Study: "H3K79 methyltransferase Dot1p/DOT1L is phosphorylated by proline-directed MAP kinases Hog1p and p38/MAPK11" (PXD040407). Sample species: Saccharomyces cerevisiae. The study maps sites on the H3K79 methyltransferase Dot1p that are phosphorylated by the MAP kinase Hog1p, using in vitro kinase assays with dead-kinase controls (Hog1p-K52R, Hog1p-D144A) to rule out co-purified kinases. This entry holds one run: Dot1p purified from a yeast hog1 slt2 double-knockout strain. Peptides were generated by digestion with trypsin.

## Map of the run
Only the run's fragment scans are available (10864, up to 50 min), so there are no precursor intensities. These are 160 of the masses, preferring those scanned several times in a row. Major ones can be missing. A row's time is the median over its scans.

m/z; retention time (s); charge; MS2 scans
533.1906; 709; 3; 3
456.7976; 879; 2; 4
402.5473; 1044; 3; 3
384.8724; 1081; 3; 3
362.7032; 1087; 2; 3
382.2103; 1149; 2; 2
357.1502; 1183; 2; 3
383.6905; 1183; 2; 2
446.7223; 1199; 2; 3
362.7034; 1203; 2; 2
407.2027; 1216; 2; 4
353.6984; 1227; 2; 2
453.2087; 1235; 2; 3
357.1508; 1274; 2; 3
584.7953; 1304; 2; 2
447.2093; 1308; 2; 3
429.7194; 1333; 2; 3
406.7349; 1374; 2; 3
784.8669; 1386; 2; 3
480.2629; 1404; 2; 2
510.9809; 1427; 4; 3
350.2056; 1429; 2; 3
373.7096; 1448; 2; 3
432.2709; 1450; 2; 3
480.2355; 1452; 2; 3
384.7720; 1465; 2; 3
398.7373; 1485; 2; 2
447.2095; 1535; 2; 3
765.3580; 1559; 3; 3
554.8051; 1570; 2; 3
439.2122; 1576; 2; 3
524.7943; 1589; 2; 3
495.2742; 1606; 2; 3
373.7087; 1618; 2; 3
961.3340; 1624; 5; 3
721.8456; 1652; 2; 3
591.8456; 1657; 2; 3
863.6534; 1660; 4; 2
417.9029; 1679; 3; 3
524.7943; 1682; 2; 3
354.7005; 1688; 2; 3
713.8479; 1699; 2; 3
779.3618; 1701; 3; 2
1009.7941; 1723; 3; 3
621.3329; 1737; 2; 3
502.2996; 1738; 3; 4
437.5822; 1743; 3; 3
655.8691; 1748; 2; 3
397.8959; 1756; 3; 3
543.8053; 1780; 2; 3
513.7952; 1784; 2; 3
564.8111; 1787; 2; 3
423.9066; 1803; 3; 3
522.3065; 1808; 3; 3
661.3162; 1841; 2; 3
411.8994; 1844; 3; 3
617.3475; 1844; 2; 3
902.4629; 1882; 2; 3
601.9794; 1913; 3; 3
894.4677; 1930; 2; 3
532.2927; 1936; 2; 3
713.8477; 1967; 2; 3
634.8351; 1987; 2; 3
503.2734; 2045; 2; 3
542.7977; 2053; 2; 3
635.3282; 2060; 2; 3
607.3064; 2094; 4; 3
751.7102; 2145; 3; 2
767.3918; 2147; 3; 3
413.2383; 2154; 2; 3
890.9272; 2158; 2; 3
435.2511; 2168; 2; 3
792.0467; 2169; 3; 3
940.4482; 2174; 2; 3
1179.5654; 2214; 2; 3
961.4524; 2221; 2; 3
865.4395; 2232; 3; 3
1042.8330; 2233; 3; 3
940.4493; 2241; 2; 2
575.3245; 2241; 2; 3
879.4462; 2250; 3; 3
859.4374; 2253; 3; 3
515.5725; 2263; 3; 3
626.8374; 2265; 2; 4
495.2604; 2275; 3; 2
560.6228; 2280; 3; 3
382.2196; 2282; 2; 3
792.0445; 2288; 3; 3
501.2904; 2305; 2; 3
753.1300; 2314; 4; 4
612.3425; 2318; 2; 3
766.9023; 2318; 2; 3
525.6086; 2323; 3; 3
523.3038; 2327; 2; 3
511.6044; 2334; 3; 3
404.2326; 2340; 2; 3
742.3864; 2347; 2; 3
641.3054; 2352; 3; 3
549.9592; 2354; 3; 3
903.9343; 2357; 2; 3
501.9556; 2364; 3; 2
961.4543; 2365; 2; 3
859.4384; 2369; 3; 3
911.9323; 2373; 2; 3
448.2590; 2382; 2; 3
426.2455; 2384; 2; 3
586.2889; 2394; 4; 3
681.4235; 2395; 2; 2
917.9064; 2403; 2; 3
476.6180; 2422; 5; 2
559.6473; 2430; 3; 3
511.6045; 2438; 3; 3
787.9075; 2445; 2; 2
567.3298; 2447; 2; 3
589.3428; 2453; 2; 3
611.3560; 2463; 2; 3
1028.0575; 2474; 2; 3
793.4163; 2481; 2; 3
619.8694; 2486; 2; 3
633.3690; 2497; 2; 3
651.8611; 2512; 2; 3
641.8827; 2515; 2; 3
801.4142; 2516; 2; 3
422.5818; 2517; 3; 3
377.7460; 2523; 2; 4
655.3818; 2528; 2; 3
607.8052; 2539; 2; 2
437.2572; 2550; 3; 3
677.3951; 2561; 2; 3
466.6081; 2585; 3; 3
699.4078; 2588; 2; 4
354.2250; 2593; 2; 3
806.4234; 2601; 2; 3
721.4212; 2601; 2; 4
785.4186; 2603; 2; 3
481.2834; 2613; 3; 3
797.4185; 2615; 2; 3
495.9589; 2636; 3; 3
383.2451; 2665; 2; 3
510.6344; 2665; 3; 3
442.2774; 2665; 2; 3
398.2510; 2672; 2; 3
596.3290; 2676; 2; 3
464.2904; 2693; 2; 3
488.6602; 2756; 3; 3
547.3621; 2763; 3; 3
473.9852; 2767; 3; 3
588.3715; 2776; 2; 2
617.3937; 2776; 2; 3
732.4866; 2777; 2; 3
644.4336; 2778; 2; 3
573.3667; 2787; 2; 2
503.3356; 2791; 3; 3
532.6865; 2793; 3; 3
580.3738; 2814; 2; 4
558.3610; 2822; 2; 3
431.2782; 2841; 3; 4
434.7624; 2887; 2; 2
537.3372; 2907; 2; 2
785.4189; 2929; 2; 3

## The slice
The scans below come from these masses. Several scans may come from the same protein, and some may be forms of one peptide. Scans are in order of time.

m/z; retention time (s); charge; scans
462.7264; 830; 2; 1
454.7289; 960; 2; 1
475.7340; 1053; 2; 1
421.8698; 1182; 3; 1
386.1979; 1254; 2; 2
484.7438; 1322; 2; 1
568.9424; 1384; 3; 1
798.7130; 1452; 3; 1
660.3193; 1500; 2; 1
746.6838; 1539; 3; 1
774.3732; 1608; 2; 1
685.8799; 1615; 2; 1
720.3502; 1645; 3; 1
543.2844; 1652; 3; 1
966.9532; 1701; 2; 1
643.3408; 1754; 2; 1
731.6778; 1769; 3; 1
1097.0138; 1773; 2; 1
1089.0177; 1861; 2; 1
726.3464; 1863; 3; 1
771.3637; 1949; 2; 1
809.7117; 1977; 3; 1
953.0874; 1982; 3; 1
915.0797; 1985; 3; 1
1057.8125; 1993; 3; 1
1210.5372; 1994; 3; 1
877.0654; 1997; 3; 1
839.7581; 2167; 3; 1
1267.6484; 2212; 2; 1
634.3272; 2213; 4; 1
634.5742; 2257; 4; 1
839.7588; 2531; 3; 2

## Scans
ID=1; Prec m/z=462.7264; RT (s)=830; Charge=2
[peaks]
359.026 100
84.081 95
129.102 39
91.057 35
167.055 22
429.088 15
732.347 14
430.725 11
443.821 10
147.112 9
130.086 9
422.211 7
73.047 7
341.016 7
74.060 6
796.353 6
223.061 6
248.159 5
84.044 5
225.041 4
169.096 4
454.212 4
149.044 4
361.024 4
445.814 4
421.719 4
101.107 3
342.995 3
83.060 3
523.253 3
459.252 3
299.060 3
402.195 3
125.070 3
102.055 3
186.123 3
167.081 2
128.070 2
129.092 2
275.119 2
Interpreted peaks:
74.060 → Imm-T
84.044 → Imm-Q-NH3
84.081 → Imm-K-NH3
101.107 → a1
129.102 → y1-H2O
130.086 → y1-NH3
147.112 → y1
169.096 → b2-NH3
186.123 → b2
248.159 → y2
275.119 → b5²⁺
402.195 → b4
430.725 → parent-CH4SO²⁺
454.212 → parent-NH3²⁺
459.252 → y4-CH4SO
523.253 → y4
732.347 → y7-CH4SO
796.353 → y7
Possible identities:
  KGTDM[+15.9949]QTK, 0.90
Protein: Histone-lysine N-methyltransferase, H3 lysine-79 specific (DOT1, Q04089)

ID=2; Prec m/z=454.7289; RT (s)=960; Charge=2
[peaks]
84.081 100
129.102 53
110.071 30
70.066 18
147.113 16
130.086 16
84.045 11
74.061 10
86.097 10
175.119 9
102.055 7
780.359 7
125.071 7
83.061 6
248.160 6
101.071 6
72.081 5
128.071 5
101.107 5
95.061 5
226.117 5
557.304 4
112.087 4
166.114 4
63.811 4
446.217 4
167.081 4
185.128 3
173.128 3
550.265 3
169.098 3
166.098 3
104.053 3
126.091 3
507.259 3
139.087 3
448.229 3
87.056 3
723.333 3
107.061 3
Relative to scan 1, the neutral mass is about 16.00 Da lighter. Recurring here: that scan's y1 and y2. Shifted by that mass: scan 1's y4 to 507.259, y7 to 780.359.
Interpreted peaks:
74.061 → Imm-T
84.045 → Imm-Q-NH3
84.081 → Imm-K-NH3
101.071 → Imm-Q
101.107 → a1
104.053 → Imm-M
129.102 → y1-H2O
130.086 → y1-NH3
147.113 → y1
169.098 → b2-NH3
248.160 → y2
446.217 → parent-NH3²⁺
507.259 → y4
723.333 → y6
780.359 → y7
Possible identities:
  KGTDMQTK, 0.99
Protein: Histone-lysine N-methyltransferase, H3 lysine-79 specific (DOT1, Q04089)

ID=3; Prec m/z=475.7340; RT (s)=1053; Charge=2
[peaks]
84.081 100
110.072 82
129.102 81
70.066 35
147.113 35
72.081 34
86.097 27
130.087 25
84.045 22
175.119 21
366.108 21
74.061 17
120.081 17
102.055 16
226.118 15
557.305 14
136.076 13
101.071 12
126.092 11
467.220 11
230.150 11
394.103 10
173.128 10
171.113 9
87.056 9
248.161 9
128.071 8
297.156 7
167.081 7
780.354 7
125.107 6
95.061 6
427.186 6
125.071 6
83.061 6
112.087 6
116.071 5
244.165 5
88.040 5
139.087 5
Interpreted peaks:
74.061 → Imm-T
84.045 → Imm-Q-NH3
84.081 → Imm-K-NH3
88.040 → Imm-D
101.071 → Imm-Q
129.102 → y1-H2O
130.087 → y1-NH3
147.113 → y1
171.113 → b1
230.150 → y2-H2O
248.161 → y2
427.186 → b4-NH3
467.220 → parent-NH3²⁺
780.354 → y7
Possible identities:
  [+42.0106]-KGTDMQTK, 0.40
Protein: Histone-lysine N-methyltransferase, H3 lysine-79 specific (DOT1, Q04089), if the peptide is right

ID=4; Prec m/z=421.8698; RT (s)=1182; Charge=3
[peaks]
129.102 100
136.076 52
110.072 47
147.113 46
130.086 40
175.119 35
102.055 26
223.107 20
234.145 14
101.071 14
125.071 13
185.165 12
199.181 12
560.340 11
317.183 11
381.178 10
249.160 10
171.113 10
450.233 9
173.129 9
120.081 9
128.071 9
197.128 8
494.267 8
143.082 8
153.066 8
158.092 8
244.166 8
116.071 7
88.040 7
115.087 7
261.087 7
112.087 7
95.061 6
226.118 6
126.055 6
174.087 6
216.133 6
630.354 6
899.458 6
Interpreted peaks:
88.040 → Imm-D
102.055 → Imm-E
112.087 → Imm-R-NH3
116.071 → y2-NH3²⁺
129.102 → y1-H2O
130.086 → y1-NH3
136.076 → Imm-Y
147.113 → y1
174.087 → a2
450.233 → y8²⁺
899.458 → y8
Possible identities:
  NSYDEGRPPTK, 0.60
Protein: Glycerophosphocholine phosphodiesterase GDE1 (GDE1, Q02979), if the peptide is right

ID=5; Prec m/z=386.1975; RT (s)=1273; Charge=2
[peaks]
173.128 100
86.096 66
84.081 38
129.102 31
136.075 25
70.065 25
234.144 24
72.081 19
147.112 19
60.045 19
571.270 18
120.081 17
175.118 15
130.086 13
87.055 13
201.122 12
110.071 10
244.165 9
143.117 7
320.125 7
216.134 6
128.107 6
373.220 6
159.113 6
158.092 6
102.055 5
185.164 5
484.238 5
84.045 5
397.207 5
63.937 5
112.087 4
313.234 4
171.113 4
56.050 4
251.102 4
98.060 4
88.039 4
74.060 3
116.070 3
Interpreted peaks:
60.045 → a1
84.081 → Imm-K-NH3
86.096 → Imm-L/I
129.102 → y1-H2O
130.086 → y1-NH3
136.075 → Imm-Y
147.112 → y1
173.128 → a2
201.122 → b2
216.134 → y2-H2O
234.144 → y2
251.102 → internal SY
397.207 → y3
484.238 → y4
571.270 → y5
Possible identities:
  SLSSYSK, 0.90
Protein: Histone-lysine N-methyltransferase, H3 lysine-79 specific (DOT1, Q04089)

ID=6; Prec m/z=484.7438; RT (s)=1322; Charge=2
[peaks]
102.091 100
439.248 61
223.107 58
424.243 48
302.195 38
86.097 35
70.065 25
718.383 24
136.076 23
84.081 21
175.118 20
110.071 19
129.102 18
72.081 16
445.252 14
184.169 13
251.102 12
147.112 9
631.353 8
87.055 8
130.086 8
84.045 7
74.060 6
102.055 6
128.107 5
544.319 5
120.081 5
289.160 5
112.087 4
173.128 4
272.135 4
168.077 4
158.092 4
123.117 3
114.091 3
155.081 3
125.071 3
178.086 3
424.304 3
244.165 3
Interpreted peaks:
72.081 → Imm-V
87.055 → Imm-N
112.087 → Imm-R-NH3
136.076 → Imm-Y
158.092 → y1-NH3
175.118 → y1
223.107 → a2
251.102 → b2
272.135 → y2-NH3
289.160 → y2
445.252 → y4
544.319 → y5
631.353 → y6
718.383 → y7
Possible identities:
  SYSSVGVNR, 0.99
Protein: Glycerophosphocholine phosphodiesterase GDE1 (GDE1, Q02979)

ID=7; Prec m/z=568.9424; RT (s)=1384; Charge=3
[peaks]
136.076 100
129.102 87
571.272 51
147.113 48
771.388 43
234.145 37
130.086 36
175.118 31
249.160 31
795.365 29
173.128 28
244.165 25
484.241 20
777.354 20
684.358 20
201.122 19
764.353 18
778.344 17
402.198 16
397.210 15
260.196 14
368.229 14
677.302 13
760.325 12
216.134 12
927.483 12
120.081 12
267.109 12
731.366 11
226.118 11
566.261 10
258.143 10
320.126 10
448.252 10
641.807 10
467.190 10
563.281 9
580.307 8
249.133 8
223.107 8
Interpreted peaks:
129.102 → y1-H2O
130.086 → y1-NH3
136.076 → Imm-Y
147.113 → y1
216.134 → y2-H2O
234.145 → y2
397.210 → y3
402.198 → b4
677.302 → b6
760.325 → b7-H2O
778.344 → b7
927.483 → y8
Possible identities:
  KGTDM[+15.9949]QTKSLSN[+0.9840]YSK, 0.75
Protein: a variant or close relative of Histone-lysine N-methyltransferase, H3 lysine-79 specific (DOT1, Q04089), if the peptide is right

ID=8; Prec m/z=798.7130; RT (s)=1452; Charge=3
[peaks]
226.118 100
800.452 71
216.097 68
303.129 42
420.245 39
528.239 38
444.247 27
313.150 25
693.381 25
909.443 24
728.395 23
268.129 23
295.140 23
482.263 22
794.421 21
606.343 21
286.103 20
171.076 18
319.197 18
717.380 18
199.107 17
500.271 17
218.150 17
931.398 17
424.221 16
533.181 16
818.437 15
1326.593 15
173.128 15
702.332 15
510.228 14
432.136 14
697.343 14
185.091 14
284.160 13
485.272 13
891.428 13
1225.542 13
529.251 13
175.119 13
Interpreted peaks:
218.150 → y2
319.197 → y3
420.245 → y4
606.343 → y6
693.381 → y7
794.421 → y8
891.428 → y9-H2O
909.443 → y9
1225.542 → y12
Possible identities:
  RTNSPQPTSLSSDNDTSSVTTAK, 0.90
Protein: a variant or close relative of Histone-lysine N-methyltransferase, H3 lysine-79 specific (DOT1, Q04089)

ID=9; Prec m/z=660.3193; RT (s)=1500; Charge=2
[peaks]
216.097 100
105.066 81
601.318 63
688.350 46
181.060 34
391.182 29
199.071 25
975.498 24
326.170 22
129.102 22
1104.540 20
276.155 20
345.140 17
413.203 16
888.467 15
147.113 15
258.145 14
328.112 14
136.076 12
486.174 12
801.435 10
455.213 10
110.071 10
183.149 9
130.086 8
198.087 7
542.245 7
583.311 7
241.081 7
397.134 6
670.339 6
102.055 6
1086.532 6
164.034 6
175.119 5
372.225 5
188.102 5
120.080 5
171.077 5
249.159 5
Interpreted peaks:
102.055 → Imm-E
129.102 → y1-H2O
130.086 → y1-NH3
147.113 → y1
188.102 → a2
198.087 → b2-H2O
199.071 → b2-NH3
216.097 → b2
258.145 → y2-H2O
276.155 → y2
326.170 → internal PID
328.112 → b3-NH3
345.140 → b3
391.182 → y3
413.203 → internal SPID
455.213 → internal PIDE
583.311 → y5-H2O
601.318 → y5
670.339 → y6-H2O
688.350 → y6
801.435 → y7
888.467 → y8
975.498 → y9
1086.532 → y10-H2O
1104.540 → y10
Possible identities:
  SQESSISPIDEK, 0.99
Protein: Histone-lysine N-methyltransferase, H3 lysine-79 specific (DOT1, Q04089)

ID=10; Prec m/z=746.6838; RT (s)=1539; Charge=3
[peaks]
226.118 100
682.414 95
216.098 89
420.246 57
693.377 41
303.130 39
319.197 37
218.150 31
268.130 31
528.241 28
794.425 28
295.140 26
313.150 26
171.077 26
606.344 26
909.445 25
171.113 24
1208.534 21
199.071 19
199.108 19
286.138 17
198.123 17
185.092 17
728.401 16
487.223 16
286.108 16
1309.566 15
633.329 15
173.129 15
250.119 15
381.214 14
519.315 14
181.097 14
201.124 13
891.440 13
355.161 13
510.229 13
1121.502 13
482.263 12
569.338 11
Against scan 8, this peptide measures about 156.09 Da lighter. Recurring here: scan 8's y2, y3, y4, y6, y7, y8 and y9.
Interpreted peaks:
171.113 → internal PT-CO
181.097 → internal PT-H2O
185.092 → internal SP
198.123 → internal PQ-CO
199.071 → b2-NH3
199.108 → internal PT
201.124 → y2-NH3
216.098 → b2
218.150 → y2
226.118 → internal PQ
268.130 → internal PTS-H2O
286.138 → internal PTS
295.140 → internal SPQ-H2O
303.130 → b3
313.150 → internal SPQ
319.197 → y3
420.246 → y4
510.229 → b5-H2O
519.315 → y5
528.241 → b5
606.344 → y6
693.377 → y7
794.425 → y8
891.440 → y9-H2O
909.445 → y9
1121.502 → y11-NH3
1208.534 → y12-NH3
Possible identities:
  TNSPQPTSLSSDNDTSSVTTAK, 0.99
Protein: a variant or close relative of Histone-lysine N-methyltransferase, H3 lysine-79 specific (DOT1, Q04089)

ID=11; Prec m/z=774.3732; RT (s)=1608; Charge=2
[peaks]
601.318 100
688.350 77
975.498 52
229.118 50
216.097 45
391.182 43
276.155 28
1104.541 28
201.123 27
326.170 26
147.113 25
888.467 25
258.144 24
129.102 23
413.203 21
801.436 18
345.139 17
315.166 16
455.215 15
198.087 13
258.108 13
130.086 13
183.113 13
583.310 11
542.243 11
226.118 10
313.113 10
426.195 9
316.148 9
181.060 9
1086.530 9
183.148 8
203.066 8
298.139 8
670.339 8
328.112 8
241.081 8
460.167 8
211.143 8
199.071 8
Against scan 9, this peptide measures about 228.11 Da heavier. The peaks in common include scan 9's y2, y3, y5, y6, y7, y8, y9 and y10.
Interpreted peaks:
129.102 → y1-H2O
130.086 → y1-NH3
147.113 → y1
183.148 → internal PI-CO
198.087 → internal SQ-H2O
201.123 → a2
203.066 → internal DS
211.143 → internal PI
216.097 → internal SQ
229.118 → b2
258.108 → internal QE
258.144 → y2-H2O
276.155 → y2
298.139 → b3-H2O
316.148 → b3
326.170 → internal PID
345.139 → internal SQE
391.182 → y3
413.203 → internal SPID
426.195 → b4-H2O
455.215 → internal PIDE
460.167 → internal DSQE
583.310 → y5-H2O
601.318 → y5
670.339 → y6-H2O
688.350 → y6
801.436 → y7
888.467 → y8
975.498 → y9
1086.530 → y10-H2O
1104.541 → y10
Possible identities:
  LDSQESSISPIDEK, 0.99
Protein: Histone-lysine N-methyltransferase, H3 lysine-79 specific (DOT1, Q04089)

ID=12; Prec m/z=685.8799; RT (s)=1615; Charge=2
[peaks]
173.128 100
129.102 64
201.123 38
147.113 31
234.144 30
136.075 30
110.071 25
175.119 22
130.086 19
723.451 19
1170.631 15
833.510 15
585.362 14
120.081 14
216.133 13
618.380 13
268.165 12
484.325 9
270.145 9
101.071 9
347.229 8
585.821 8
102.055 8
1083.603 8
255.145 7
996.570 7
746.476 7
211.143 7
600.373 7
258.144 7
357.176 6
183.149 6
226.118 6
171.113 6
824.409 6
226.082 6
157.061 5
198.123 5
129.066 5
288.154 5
Compared with scan 5, this peptide measures about 599.36 Da heavier. Shared peaks include that scan's b2, y1 and y2. Moved by the same mass: scan 5's y3 to 996.570 (y9 here), y4 to 1083.603 (y10 here), y5 to 1170.631 (y11 here).
Interpreted peaks:
129.102 → y1-H2O
130.086 → y1-NH3
136.075 → Imm-Y
147.113 → y1
173.128 → a2
201.123 → b2
216.133 → y2-H2O
234.144 → y2
270.145 → b3-H2O
288.154 → b3
347.229 → y3
357.176 → b4-H2O
585.821 → y11²⁺
600.373 → y6-H2O
618.380 → y6
746.476 → y7
833.510 → y8
996.570 → y9
1083.603 → y10
1170.631 → y11
Possible identities:
  SLSSYSKGTLLSK, 0.99
Protein: Histone-lysine N-methyltransferase, H3 lysine-79 specific (DOT1, Q04089)

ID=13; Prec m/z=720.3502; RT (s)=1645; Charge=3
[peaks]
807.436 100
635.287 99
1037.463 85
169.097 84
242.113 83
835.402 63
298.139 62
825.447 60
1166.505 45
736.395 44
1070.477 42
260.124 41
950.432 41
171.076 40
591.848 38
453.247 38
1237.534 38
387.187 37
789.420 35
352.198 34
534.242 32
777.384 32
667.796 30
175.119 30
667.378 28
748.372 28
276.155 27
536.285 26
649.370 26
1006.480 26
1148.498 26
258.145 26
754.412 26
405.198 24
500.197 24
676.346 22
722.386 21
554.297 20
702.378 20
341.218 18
Interpreted peaks:
169.097 → internal AP
258.145 → y2-H2O
276.155 → y2
298.139 → internal PAE
352.198 → b3
387.187 → y3-H2O
405.198 → y3
453.247 → b4
500.197 → internal PAESD
534.242 → y4
536.285 → b5-H2O
554.297 → b5
635.287 → y5
649.370 → b6-H2O
667.378 → b6
667.796 → y12²⁺
736.395 → b7-H2O
748.372 → y6
754.412 → b7
807.436 → b8-H2O
825.447 → b8
835.402 → y7
950.432 → y8
1037.463 → y9
1148.498 → y10-H2O
1166.505 → y10
1237.534 → y11
Possible identities:
  TLHTTLSAPAESDSITEEEK, 0.99
Protein: Glycerophosphocholine phosphodiesterase GDE1 (GDE1, Q02979)

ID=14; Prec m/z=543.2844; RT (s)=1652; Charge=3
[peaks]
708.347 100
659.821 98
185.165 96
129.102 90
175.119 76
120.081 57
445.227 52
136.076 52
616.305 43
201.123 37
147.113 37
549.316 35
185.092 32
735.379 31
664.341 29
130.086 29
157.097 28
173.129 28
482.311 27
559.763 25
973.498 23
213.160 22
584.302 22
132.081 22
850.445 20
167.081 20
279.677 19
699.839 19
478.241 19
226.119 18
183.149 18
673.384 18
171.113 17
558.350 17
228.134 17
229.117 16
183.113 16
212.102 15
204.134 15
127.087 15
Interpreted peaks:
157.097 → internal PS-CO
167.081 → internal PS-H2O
173.129 → internal SL-CO
175.119 → y1
183.113 → internal SL-H2O
185.092 → internal PS
185.165 → a2
201.123 → internal SL
213.160 → b2
228.134 → internal LN
229.117 → internal DI
279.677 → y4²⁺
445.227 → y7²⁺
558.350 → y4
559.763 → y9²⁺
616.305 → y10²⁺
659.821 → y11²⁺
699.839 → y12-NH3²⁺
708.347 → y12²⁺
Possible identities:
  VIPSLNDSEDINRR, 0.99
Protein: Glycerophosphocholine phosphodiesterase GDE1 (GDE1, Q02979)

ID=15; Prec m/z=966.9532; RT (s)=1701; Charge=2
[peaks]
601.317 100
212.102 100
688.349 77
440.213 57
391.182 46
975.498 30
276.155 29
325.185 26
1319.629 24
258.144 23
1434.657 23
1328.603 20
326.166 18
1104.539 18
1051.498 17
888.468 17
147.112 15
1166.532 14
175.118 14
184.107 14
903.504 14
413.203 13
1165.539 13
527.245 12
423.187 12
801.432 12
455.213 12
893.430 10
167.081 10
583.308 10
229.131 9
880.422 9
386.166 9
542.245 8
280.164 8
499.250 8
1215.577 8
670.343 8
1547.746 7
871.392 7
Relative to scan 11, this peptide measures about 385.16 Da heavier. The peaks in common include scan 11's y2, y3, y5, y6, y7, y8, y9 and y10.
Interpreted peaks:
147.112 → y1
184.107 → internal PN-CO
212.102 → internal PN
258.144 → y2-H2O
276.155 → y2
325.185 → internal PNL
386.166 → b4
391.182 → y3
413.203 → internal SPID
440.213 → internal PNLD
455.213 → internal PIDE
499.250 → b5
527.245 → internal PNLDS
583.308 → y5-H2O
601.317 → y5
670.343 → y6-H2O
688.349 → y6
801.432 → y7
888.468 → y8
975.498 → y9
1104.539 → y10
1215.577 → y11-NH3
1319.629 → y12
1434.657 → y13
1547.746 → y14
Possible identities:
  SSPNLDSQESSISPIDEK, 0.99
Protein: Histone-lysine N-methyltransferase, H3 lysine-79 specific (DOT1, Q04089)

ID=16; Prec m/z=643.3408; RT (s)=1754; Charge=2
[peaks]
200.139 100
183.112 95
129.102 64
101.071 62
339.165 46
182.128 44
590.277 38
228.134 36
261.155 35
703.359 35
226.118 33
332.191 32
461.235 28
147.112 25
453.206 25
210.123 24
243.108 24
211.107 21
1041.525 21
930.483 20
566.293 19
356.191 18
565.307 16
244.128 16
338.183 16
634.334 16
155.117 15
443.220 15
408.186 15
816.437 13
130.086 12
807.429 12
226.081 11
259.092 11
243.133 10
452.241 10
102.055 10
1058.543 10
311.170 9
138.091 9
Interpreted peaks:
101.071 → a1
102.055 → Imm-E
129.102 → y1-H2O
130.086 → y1-NH3
147.112 → y1
200.139 → a2
210.123 → b2-H2O
211.107 → b2-NH3
228.134 → b2
243.108 → internal QN
243.133 → internal LE
244.128 → y2-NH3
259.092 → internal EE
261.155 → y2
332.191 → y3
338.183 → b3-H2O
339.165 → b3-NH3
356.191 → b3
443.220 → y4-H2O
453.206 → b4-NH3
461.235 → y4
565.307 → b5-H2O
566.293 → b5-NH3
590.277 → y5
634.334 → parent-H2O²⁺
703.359 → y6
807.429 → b7-H2O
816.437 → y7
930.483 → y8
1041.525 → y9-NH3
1058.543 → y9
Possible identities:
  QVQNLLEEANK, 0.99
Protein: Histone-lysine N-methyltransferase, H3 lysine-79 specific (DOT1, Q04089)

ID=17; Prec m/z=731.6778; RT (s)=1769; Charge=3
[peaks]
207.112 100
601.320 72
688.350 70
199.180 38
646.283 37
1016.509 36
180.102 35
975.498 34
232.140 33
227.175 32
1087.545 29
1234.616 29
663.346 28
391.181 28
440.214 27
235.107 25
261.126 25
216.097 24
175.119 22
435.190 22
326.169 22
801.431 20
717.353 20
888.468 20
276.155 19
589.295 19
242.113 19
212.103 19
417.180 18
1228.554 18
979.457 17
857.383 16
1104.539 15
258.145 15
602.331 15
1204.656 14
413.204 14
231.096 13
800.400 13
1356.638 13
Relative to scan 15, the neutral mass is about 260.12 Da heavier. Shared peaks include scan 15's y2, y3, y5, y6, y7, y8, y9 and y10. Moved by the same mass: scan 15's b4 to 646.283 (b6 here).
Interpreted peaks:
258.145 → y2-H2O
261.126 → b2
276.155 → y2
326.169 → internal PID
391.181 → y3
413.204 → internal SPID
417.180 → b4-H2O
435.190 → b4
440.214 → internal PNLD
601.320 → y5
646.283 → b6
688.350 → y6
801.431 → y7
888.468 → y8
975.498 → y9
1104.539 → y10
Possible identities:
  IM[+15.9949]SSPNLDSQESSISPIDEK, 0.99
Protein: Histone-lysine N-methyltransferase, H3 lysine-79 specific (DOT1, Q04089)

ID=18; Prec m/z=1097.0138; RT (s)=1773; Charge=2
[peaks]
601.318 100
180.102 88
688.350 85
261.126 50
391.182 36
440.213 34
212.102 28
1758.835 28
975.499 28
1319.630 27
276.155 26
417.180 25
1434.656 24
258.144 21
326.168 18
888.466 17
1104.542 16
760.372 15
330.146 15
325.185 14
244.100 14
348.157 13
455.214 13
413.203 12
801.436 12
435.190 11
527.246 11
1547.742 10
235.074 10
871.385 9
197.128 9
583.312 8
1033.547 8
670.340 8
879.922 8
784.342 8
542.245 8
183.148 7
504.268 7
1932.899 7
Same neutral mass as scan 17, at another charge and at about the same time. Shared peaks include scan 17's y2, y3, y5, y6, y7, y8, y9 and y10.
Interpreted peaks:
197.128 → b2-CH4SO
212.102 → internal PN
235.074 → internal M[+15.9949]S
258.144 → y2-H2O
261.126 → b2
276.155 → y2
325.185 → internal PNL
326.168 → internal PID
330.146 → b3-H2O
348.157 → b3
391.182 → y3
413.203 → internal SPID
417.180 → b4-H2O
435.190 → b4
440.213 → internal PNLD
455.214 → internal PIDE
504.268 → y4
527.246 → internal PNLDS
583.312 → y5-H2O
601.318 → y5
670.340 → y6-H2O
688.350 → y6
801.436 → y7
879.922 → y16²⁺
888.466 → y8
975.499 → y9
1104.542 → y10
1319.630 → y12
1434.656 → y13
1547.742 → y14
1758.835 → y16
1932.899 → y18
Possible identities:
  IM[+15.9949]SSPNLDSQESSISPIDEK, 0.99
Protein: Histone-lysine N-methyltransferase, H3 lysine-79 specific (DOT1, Q04089)

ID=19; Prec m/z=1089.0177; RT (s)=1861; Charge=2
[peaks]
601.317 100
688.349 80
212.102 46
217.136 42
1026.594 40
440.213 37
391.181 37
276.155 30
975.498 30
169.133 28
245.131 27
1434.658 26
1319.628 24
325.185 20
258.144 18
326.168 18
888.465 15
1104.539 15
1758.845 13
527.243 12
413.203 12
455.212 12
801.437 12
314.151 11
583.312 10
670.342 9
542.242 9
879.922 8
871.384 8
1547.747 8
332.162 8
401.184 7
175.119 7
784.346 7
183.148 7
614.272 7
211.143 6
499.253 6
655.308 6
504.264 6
Against scan 17, the neutral mass is about 15.99 Da lighter. Shared peaks include scan 17's y2, y3, y5, y6, y7, y8, y9 and y10. Moved by the same mass: that scan's b2 to 245.131.
Interpreted peaks:
183.148 → internal PI-CO
211.143 → internal PI
212.102 → internal PN
217.136 → a2
245.131 → b2
258.144 → y2-H2O
276.155 → y2
314.151 → b3-H2O
325.185 → internal PNL
326.168 → internal PID
332.162 → b3
391.181 → y3
401.184 → b4-H2O
413.203 → internal SPID
440.213 → internal PNLD
455.212 → internal PIDE
504.264 → y4
527.243 → internal PNLDS
583.312 → y5-H2O
601.317 → y5
655.308 → internal PNLDSQ
670.342 → y6-H2O
688.349 → y6
801.437 → y7
879.922 → y16²⁺
888.465 → y8
975.498 → y9
1104.539 → y10
1319.628 → y12
1434.658 → y13
1547.747 → y14
1758.845 → y16
Possible identities:
  IMSSPNLDSQESSISPIDEK, 0.99
Protein: Histone-lysine N-methyltransferase, H3 lysine-79 specific (DOT1, Q04089)

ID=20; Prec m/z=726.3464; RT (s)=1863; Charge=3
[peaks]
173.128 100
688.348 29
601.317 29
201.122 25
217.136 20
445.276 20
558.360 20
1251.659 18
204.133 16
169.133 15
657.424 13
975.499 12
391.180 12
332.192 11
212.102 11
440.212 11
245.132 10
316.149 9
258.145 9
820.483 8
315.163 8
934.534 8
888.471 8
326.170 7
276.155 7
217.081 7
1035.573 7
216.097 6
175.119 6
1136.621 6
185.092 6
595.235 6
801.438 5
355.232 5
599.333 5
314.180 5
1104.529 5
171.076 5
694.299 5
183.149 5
The same neutral mass as scan 19, at another charge and at about the same time. The peaks in common include scan 19's y2, y3, y5, y6, y7, y8, y9 and y10.
Interpreted peaks:
217.136 → a2
245.132 → b2
258.145 → y2-H2O
276.155 → y2
316.149 → internal LDS
326.170 → internal PID
391.180 → y3
440.212 → internal PNLD
601.317 → y5
688.348 → y6
801.438 → y7
888.471 → y8
975.499 → y9
1104.529 → y10
Possible identities:
  IMSSPNLDSQESSISPIDEK, 0.90
Protein: Histone-lysine N-methyltransferase, H3 lysine-79 specific (DOT1, Q04089)

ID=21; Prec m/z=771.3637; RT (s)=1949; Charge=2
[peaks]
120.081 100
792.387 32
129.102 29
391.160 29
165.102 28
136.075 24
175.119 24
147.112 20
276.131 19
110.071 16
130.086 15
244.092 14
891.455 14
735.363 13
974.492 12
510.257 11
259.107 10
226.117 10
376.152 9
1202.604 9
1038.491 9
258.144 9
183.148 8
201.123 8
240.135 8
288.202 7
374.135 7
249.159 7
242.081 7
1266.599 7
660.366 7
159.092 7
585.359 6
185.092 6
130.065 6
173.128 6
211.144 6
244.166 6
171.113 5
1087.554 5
Interpreted peaks:
120.081 → Imm-F
129.102 → y1-H2O
130.086 → y1-NH3
147.112 → y1
226.117 → internal PQ
244.092 → internal QD
258.144 → y2-H2O
259.107 → b2-NH3
276.131 → b2
374.135 → b3-NH3
376.152 → internal DIM[+15.9949]
391.160 → b3
510.257 → y4
735.363 → y6
792.387 → y7
891.455 → y8
974.492 → y9-CH4SO
1038.491 → y9
1202.604 → y11-CH4SO
Possible identities:
  FQDIM[+15.9949]VGPQSFEK, 0.90
Protein: Flippase kinase 1 (FPK1, P53739)

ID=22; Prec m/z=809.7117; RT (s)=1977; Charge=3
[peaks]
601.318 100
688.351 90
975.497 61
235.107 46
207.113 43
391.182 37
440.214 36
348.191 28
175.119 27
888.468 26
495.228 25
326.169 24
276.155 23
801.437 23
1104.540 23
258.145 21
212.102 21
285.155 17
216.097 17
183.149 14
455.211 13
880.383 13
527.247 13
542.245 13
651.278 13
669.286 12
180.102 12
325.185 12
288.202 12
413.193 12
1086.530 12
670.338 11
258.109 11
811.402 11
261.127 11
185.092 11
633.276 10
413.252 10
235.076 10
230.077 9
Compared with scan 18, this peptide measures about 234.10 Da heavier. Recurring here: scan 18's y2, y3, y5, y6, y7, y8, y9 and y10. Moved by the same mass: scan 18's b2 to 495.228 (b4 here), b4 to 669.286 (b6 here).
Interpreted peaks:
185.092 → internal SP
207.113 → a2
212.102 → internal PN
216.097 → internal SQ
235.076 → internal M[+15.9949]S
235.107 → b2
258.109 → internal QE
258.145 → y2-H2O
261.127 → internal IM[+15.9949]
276.155 → y2
325.185 → internal PNL
326.169 → internal PID
348.191 → b3
391.182 → y3
440.214 → internal PNLD
455.211 → internal PIDE
495.228 → b4
527.247 → internal PNLDS
601.318 → y5
651.278 → b6-H2O
669.286 → b6
670.338 → y6-H2O
688.351 → y6
801.437 → y7
880.383 → b8
888.468 → y8
975.497 → y9
1086.530 → y10-H2O
1104.540 → y10
Possible identities:
  SFIM[+15.9949]SSPNLDSQESSISPIDEK, 0.99
Protein: Histone-lysine N-methyltransferase, H3 lysine-79 specific (DOT1, Q04089)

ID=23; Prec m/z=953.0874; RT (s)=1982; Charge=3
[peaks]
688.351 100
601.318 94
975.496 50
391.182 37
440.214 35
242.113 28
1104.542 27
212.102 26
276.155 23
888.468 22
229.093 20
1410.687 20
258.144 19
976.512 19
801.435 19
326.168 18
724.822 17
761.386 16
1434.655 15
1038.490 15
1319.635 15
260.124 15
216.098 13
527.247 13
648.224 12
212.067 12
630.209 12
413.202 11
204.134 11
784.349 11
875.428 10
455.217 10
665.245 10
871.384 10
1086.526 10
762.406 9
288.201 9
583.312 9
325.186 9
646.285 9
Against scan 22, the neutral mass is about 430.13 Da heavier. Recurring here: that scan's y2, y3, y5, y6, y7, y8, y9 and y10. Shifted by that mass: scan 22's b2 to 665.245 (b6 here).
Interpreted peaks:
212.067 → b2-NH3
212.102 → internal PN
216.098 → internal SQ
229.093 → b2
258.144 → y2-H2O
276.155 → y2
325.186 → internal PNL
326.168 → internal PID
391.182 → y3
413.202 → internal SPID
440.214 → internal PNLD
455.217 → internal PIDE
527.247 → internal PNLDS
583.312 → y5-H2O
601.318 → y5
648.224 → b6-NH3
665.245 → b6
688.351 → y6
801.435 → y7
888.468 → y8
975.496 → y9
1086.526 → y10-H2O
1104.542 → y10
1319.635 → y12
1434.655 → y13
Possible identities:
  NNSDSFIM[+15.9949]SSPNLDSQESSISPIDEK, 0.85
Protein: Histone-lysine N-methyltransferase, H3 lysine-79 specific (DOT1, Q04089)

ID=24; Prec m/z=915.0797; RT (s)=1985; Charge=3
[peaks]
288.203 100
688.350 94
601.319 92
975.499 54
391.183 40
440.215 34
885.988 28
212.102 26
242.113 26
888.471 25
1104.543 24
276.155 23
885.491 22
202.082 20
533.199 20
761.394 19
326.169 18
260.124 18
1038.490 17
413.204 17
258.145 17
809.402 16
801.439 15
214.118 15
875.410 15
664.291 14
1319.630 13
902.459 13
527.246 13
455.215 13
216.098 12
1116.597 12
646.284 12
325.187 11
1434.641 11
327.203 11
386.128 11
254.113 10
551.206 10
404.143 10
Relative to scan 23, this peptide measures about 114.02 Da lighter. Recurring here: that scan's y5, y6, y7, y8, y9, y10, y12 and y13.
Interpreted peaks:
202.082 → b2
212.102 → internal PN
216.098 → internal SQ
258.145 → y2-H2O
276.155 → y2
325.187 → internal PNL
326.169 → internal PID
386.128 → b4-H2O
391.183 → y3
404.143 → b4
413.204 → internal SPID
440.215 → internal PNLD
455.215 → internal PIDE
527.246 → internal PNLDS
533.199 → b5-H2O
551.206 → b5
601.319 → y5
646.284 → b6-H2O
664.291 → b6
688.350 → y6
801.439 → y7
888.471 → y8
975.499 → y9
1104.543 → y10
1319.630 → y12
1434.641 → y13
Possible identities:
  NSDSFIM[+15.9949]SSPNLDSQESSISPIDEK, 0.90
  NSDSFIMSSP[+15.9949]NLDSQESSISPIDEK, 0.10
The site of the modification is ambiguous.
Protein: Histone-lysine N-methyltransferase, H3 lysine-79 specific (DOT1, Q04089)

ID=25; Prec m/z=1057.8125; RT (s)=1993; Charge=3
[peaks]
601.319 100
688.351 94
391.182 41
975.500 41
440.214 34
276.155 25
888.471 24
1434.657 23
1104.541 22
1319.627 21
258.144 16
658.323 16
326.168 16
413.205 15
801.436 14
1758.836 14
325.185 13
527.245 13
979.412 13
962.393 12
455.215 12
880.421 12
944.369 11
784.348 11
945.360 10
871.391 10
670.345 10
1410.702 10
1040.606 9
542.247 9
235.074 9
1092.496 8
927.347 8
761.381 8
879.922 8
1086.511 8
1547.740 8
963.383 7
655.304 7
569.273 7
Against scan 23, this peptide measures about 314.18 Da heavier. Shared peaks include scan 23's y5, y6, y7, y8, y9, y10, y12 and y13. Moved by the same mass: that scan's b6 to 979.412 (b9 here).
Interpreted peaks:
235.074 → internal M[+15.9949]S
258.144 → y2-H2O
276.155 → y2
325.185 → internal PNL
326.168 → internal PID
391.182 → y3
413.205 → internal SPID
440.214 → internal PNLD
455.215 → internal PIDE
527.245 → internal PNLDS
601.319 → y5
655.304 → internal PNLDSQ
670.345 → y6-H2O
688.351 → y6
801.436 → y7
879.922 → y16²⁺
880.421 → y16²⁺+i
888.471 → y8
962.393 → b9-NH3
975.500 → y9
979.412 → b9
1092.496 → b10
1104.541 → y10
1319.627 → y12
1434.657 → y13
1547.740 → y14
1758.836 → y16
Possible identities:
  ISNNNSDSFIM[+15.9949]SSPNLDSQESSISPIDEK, 0.99
Protein: Histone-lysine N-methyltransferase, H3 lysine-79 specific (DOT1, Q04089)

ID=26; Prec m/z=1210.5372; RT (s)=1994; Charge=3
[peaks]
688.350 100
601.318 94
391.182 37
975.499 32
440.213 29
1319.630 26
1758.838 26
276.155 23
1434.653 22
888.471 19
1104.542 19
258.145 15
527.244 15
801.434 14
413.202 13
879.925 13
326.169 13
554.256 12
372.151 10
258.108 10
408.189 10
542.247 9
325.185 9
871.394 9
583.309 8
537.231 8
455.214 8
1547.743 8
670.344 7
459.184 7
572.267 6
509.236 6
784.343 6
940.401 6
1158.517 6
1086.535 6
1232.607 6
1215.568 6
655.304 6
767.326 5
Against scan 25, the neutral mass is about 458.17 Da heavier. Recurring here: that scan's y8, y9, y10, y12, y13, y14, y16 and y16²⁺.
Interpreted peaks:
258.108 → internal QE
258.145 → y2-H2O
276.155 → y2
325.185 → internal PNL
326.169 → internal PID
372.151 → b4
391.182 → y3
413.202 → internal SPID
440.213 → internal PNLD
455.214 → internal PIDE
459.184 → b5
527.244 → internal PNLDS
554.256 → b6-H2O
572.267 → b6
583.309 → y5-H2O
601.318 → y5
655.304 → internal PNLDSQ
670.344 → y6-H2O
688.350 → y6
801.434 → y7
879.925 → y16²⁺
888.471 → y8
975.499 → y9
1086.535 → y10-H2O
1104.542 → y10
1215.568 → y11-NH3
1232.607 → y11
1319.630 → y12
1434.653 → y13
1547.743 → y14
1758.838 → y16
Possible identities:
  GGQESISNNNSDSFIM[+15.9949]SSPNLDSQESSISPIDEK, 0.90
Protein: Histone-lysine N-methyltransferase, H3 lysine-79 specific (DOT1, Q04089)

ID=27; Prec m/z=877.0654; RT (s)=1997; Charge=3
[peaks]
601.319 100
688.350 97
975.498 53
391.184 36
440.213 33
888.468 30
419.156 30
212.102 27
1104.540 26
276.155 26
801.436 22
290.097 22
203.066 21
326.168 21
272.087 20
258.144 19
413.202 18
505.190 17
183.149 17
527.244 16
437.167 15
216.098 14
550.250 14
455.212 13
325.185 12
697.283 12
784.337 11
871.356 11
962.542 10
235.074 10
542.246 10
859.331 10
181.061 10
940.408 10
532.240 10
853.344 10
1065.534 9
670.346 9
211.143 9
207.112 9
Relative to scan 24, this peptide measures about 114.04 Da lighter. Recurring here: that scan's y2, y3, y5, y6, y7, y8, y9 and y10. Shifted by that mass: scan 24's b4 to 290.097 (b3 here), b5 to 437.167 (b4 here), b6 to 550.250 (b5 here).
Interpreted peaks:
183.149 → internal PI-CO
203.066 → b2
211.143 → internal PI
212.102 → internal PN
216.098 → internal SQ
235.074 → internal M[+15.9949]S
258.144 → y2-H2O
272.087 → b3-H2O
276.155 → y2
290.097 → b3
325.185 → internal PNL
326.168 → internal PID
391.184 → y3
413.202 → internal SPID
419.156 → b4-H2O
437.167 → b4
440.213 → internal PNLD
455.212 → internal PIDE
527.244 → internal PNLDS
532.240 → b5-H2O
550.250 → b5
601.319 → y5
670.346 → y6-H2O
688.350 → y6
697.283 → b6
801.436 → y7
853.344 → b8-H2O
871.356 → b8
888.468 → y8
975.498 → y9
1104.540 → y10
Possible identities:
  SDSFIM[+15.9949]SSPNLDSQESSISPIDEK, 0.99
Protein: Histone-lysine N-methyltransferase, H3 lysine-79 specific (DOT1, Q04089)

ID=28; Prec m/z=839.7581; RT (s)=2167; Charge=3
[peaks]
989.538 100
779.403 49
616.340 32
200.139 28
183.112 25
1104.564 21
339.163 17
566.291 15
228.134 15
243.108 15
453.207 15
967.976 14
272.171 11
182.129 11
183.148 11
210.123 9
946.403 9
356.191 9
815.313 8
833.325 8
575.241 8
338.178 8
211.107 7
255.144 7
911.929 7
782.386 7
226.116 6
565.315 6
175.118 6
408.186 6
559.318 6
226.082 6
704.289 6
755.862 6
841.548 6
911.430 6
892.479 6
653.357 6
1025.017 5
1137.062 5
Interpreted peaks:
175.118 → y1
183.112 → a2
211.107 → b2
228.134 → y4-NH3²⁺
243.108 → internal QN
255.144 → y2-NH3
272.171 → y2
339.163 → b3
356.191 → internal QNL
453.207 → b4
559.318 → y5
566.291 → b5
616.340 → y6
755.862 → b13-H2O²⁺
779.403 → y7
782.386 → y14-NH3²⁺
892.479 → y8
911.430 → y16-NH3²⁺
911.929 → y16-NH3²⁺+i
967.976 → y17-NH3²⁺
989.538 → y9
1104.564 → y10
Possible identities:
  [-17.0265]-QVQNLLEEANKYDPIYGSSLPR, 0.99
Protein: Histone-lysine N-methyltransferase, H3 lysine-79 specific (DOT1, Q04089)

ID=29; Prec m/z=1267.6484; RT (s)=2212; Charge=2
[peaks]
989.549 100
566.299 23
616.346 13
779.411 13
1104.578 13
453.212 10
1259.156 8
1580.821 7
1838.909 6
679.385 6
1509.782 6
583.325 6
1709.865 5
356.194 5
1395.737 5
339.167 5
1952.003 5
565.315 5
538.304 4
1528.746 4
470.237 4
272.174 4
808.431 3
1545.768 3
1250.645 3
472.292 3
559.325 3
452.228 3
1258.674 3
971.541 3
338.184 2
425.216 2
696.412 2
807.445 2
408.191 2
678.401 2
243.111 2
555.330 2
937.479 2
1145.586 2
Compared with scan 28, this peptide measures about 17.03 Da heavier. The peaks in common include scan 28's y2, y5, y6, y7, y9 and y10. Moved by the same mass: that scan's b3 to 356.194, b4 to 470.237, b5 to 583.325.
Interpreted peaks:
243.111 → internal QN
272.174 → y2
338.184 → b3-H2O
339.167 → b3-NH3
356.194 → b3
452.228 → b4-H2O
453.212 → b4-NH3
470.237 → b4
472.292 → y4
555.330 → a5
559.325 → y5
565.315 → b5-H2O
566.299 → b5-NH3
583.325 → b5
616.346 → y6
678.401 → b6-H2O
679.385 → b6-NH3
696.412 → b6
779.411 → y7
807.445 → b7-H2O
808.431 → b7-NH3
937.479 → b8-NH3
971.541 → y9-H2O
989.549 → y9
1104.578 → y10
1145.586 → y20-NH3²⁺
1250.645 → b11-NH3
1259.156 → parent-NH3²⁺
1395.737 → y12
1509.782 → y13
1528.746 → b13-NH3
1545.768 → b13
1580.821 → y14
1709.865 → y15
1838.909 → y16
1952.003 → y17
Possible identities:
  QVQNLLEEANKYDPIYGSSLPR, 0.99
Protein: Histone-lysine N-methyltransferase, H3 lysine-79 specific (DOT1, Q04089)

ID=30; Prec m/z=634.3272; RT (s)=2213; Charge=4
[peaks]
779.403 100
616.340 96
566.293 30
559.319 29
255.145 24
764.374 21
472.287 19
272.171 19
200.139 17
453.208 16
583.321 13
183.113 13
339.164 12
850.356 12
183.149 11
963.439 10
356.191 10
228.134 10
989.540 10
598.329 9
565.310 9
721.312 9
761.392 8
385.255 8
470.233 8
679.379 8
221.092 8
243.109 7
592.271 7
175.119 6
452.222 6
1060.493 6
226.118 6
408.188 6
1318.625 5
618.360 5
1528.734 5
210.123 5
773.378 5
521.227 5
Same neutral mass as scan 29, in a different charge state and at about the same time. Shared peaks include scan 29's b4, b5, y2, y4, y5, y6, y7 and y9.
Interpreted peaks:
175.119 → y1
200.139 → a2
210.123 → b2-H2O
221.092 → internal YG
228.134 → b2
243.109 → internal QN
255.145 → y2-NH3
272.171 → y2
339.164 → b3-NH3
356.191 → b3
385.255 → y3
452.222 → b4-H2O
453.208 → b4-NH3
470.233 → b4
472.287 → y4
559.319 → y5
565.310 → b5-H2O
566.293 → b5-NH3
583.321 → b5
598.329 → y6-H2O
616.340 → y6
679.379 → b6-NH3
761.392 → y7-H2O
764.374 → b13-H2O²⁺
773.378 → b13²⁺
779.403 → y7
989.540 → y9
1528.734 → b13-NH3
Possible identities:
  QVQNLLEEANKYDPIYGSSLPR, 0.99
Protein: Histone-lysine N-methyltransferase, H3 lysine-79 specific (DOT1, Q04089)

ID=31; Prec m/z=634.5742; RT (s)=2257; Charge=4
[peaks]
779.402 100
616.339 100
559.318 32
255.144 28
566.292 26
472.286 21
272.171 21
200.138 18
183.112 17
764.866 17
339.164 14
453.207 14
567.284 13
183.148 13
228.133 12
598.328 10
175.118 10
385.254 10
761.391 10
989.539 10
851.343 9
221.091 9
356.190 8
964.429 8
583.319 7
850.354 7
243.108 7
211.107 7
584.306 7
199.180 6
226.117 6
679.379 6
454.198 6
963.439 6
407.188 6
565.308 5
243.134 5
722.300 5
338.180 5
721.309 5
Relative to scan 29, the neutral mass is about 0.99 Da heavier. Shared peaks include that scan's b3, b5, y2, y4, y5, y6, y7 and y9.
Interpreted peaks:
175.118 → y1
200.138 → a2
211.107 → b2-NH3
221.091 → internal YG
228.133 → b2
243.108 → internal QN
243.134 → internal LE
255.144 → y2-NH3
272.171 → y2
338.180 → b3-H2O
339.164 → b3-NH3
356.190 → b3
385.254 → y3
407.188 → internal N[+0.9840]KY
453.207 → b4-NH3
472.286 → y4
559.318 → y5
565.308 → b5-H2O
566.292 → b5-NH3
583.319 → b5
598.328 → y6-H2O
616.339 → y6
679.379 → b6-NH3
761.391 → y7-H2O
764.866 → b13-H2O²⁺
779.402 → y7
989.539 → y9
Possible identities:
  QVQNLLEEAN[+0.9840]KYDPIYGSSLPR, 0.75
  QVQN[+0.9840]LLEEANKYDPIYGSSLPR, 0.10
  QVQNLLEEANKYDPIYGSSLPR with an M+1 precursor, 0.05
Protein: Histone-lysine N-methyltransferase, H3 lysine-79 specific (DOT1, Q04089)

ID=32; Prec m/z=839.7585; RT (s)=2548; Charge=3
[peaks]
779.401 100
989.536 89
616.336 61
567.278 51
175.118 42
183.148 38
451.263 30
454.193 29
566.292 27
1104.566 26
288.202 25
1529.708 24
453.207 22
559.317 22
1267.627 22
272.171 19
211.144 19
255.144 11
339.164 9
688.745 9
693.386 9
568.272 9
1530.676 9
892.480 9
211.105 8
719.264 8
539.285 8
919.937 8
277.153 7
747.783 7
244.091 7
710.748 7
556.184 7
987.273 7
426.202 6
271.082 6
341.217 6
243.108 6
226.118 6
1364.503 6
The same precursor as scan 28, but 6 min later. The peaks in common include scan 28's y1, y2, y5, y6, y7, y8, y9 and y10.
Interpreted peaks:
175.118 → y1
183.148 → internal PI-CO
211.105 → b2
211.144 → internal PI
243.108 → internal QN
255.144 → y2-NH3
272.171 → y2
277.153 → internal IY
339.164 → b3
341.217 → internal NLL
453.207 → b4
559.317 → y5
566.292 → b5
616.336 → y6
779.401 → y7
892.480 → y8
919.937 → y16²⁺
989.536 → y9
1104.566 → y10
1267.627 → y11
Possible identities:
  [-17.0265]-QVQNLLEEANKYDPIYGSSLPR, 0.99
Protein: Histone-lysine N-methyltransferase, H3 lysine-79 specific (DOT1, Q04089)

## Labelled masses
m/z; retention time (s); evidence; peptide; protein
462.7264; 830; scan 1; KGTDM[+15.9949]QTK; DOT1
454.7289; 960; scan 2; KGTDMQTK; DOT1
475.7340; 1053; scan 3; [+42.0106]-KGTDMQTK (only a guess); DOT1, if the peptide is right
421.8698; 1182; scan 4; NSYDEGRPPTK (uncertain); GDE1, if the peptide is right
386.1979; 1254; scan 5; SLSSYSK; DOT1
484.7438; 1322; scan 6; SYSSVGVNR; GDE1
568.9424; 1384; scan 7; KGTDM[+15.9949]QTKSLSN[+0.9840]YSK (uncertain); a variant or close relative of DOT1, if the peptide is right
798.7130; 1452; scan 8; RTNSPQPTSLSSDNDTSSVTTAK; a variant or close relative of DOT1
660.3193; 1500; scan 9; SQESSISPIDEK; DOT1
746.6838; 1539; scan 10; TNSPQPTSLSSDNDTSSVTTAK; a variant or close relative of DOT1
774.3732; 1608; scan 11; LDSQESSISPIDEK; DOT1
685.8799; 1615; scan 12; SLSSYSKGTLLSK; DOT1
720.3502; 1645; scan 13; TLHTTLSAPAESDSITEEEK; GDE1
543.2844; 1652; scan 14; VIPSLNDSEDINRR; GDE1
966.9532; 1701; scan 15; SSPNLDSQESSISPIDEK; DOT1
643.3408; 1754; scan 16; QVQNLLEEANK; DOT1
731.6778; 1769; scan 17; IM[+15.9949]SSPNLDSQESSISPIDEK; DOT1
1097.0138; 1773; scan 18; IM[+15.9949]SSPNLDSQESSISPIDEK; DOT1
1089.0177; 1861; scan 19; IMSSPNLDSQESSISPIDEK; DOT1
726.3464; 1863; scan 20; IMSSPNLDSQESSISPIDEK; DOT1
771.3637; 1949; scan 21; FQDIM[+15.9949]VGPQSFEK; FPK1
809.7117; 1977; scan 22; SFIM[+15.9949]SSPNLDSQESSISPIDEK; DOT1
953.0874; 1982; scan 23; NNSDSFIM[+15.9949]SSPNLDSQESSISPIDEK; DOT1
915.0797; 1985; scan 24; NSDSFIM[+15.9949]SSPNLDSQESSISPIDEK (site uncertain); DOT1
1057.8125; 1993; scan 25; ISNNNSDSFIM[+15.9949]SSPNLDSQESSISPIDEK; DOT1
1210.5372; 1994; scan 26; GGQESISNNNSDSFIM[+15.9949]SSPNLDSQESSISPIDEK; DOT1
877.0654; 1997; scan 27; SDSFIM[+15.9949]SSPNLDSQESSISPIDEK; DOT1
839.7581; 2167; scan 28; [-17.0265]-QVQNLLEEANKYDPIYGSSLPR; DOT1
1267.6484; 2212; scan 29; QVQNLLEEANKYDPIYGSSLPR; DOT1
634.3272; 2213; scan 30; QVQNLLEEANKYDPIYGSSLPR; DOT1
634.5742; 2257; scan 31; QVQNLLEEAN[+0.9840]KYDPIYGSSLPR (modification uncertain); DOT1
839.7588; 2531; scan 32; [-17.0265]-QVQNLLEEANKYDPIYGSSLPR; DOT1

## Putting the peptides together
- Scans 1, 2, 5, 8, 9, 10, 11, 12, 15, 16, 17, 18, 19, 20, 22, 23, 24, 25, 26, 27, 28, 29, 30, 31 and 32: 17 peptides of Histone-lysine N-methyltransferase, H3 lysine-79 specific (DOT1, Q04089) or of its close relatives. Scans 3 and 7 may belong here too.
- Scans 6, 13 and 14: 3 peptides of Glycerophosphocholine phosphodiesterase GDE1 (GDE1, Q02979). These scans cover residues 324-337, 381-400 and 811-819 of its 1223 residues. Scan 4 may belong here too.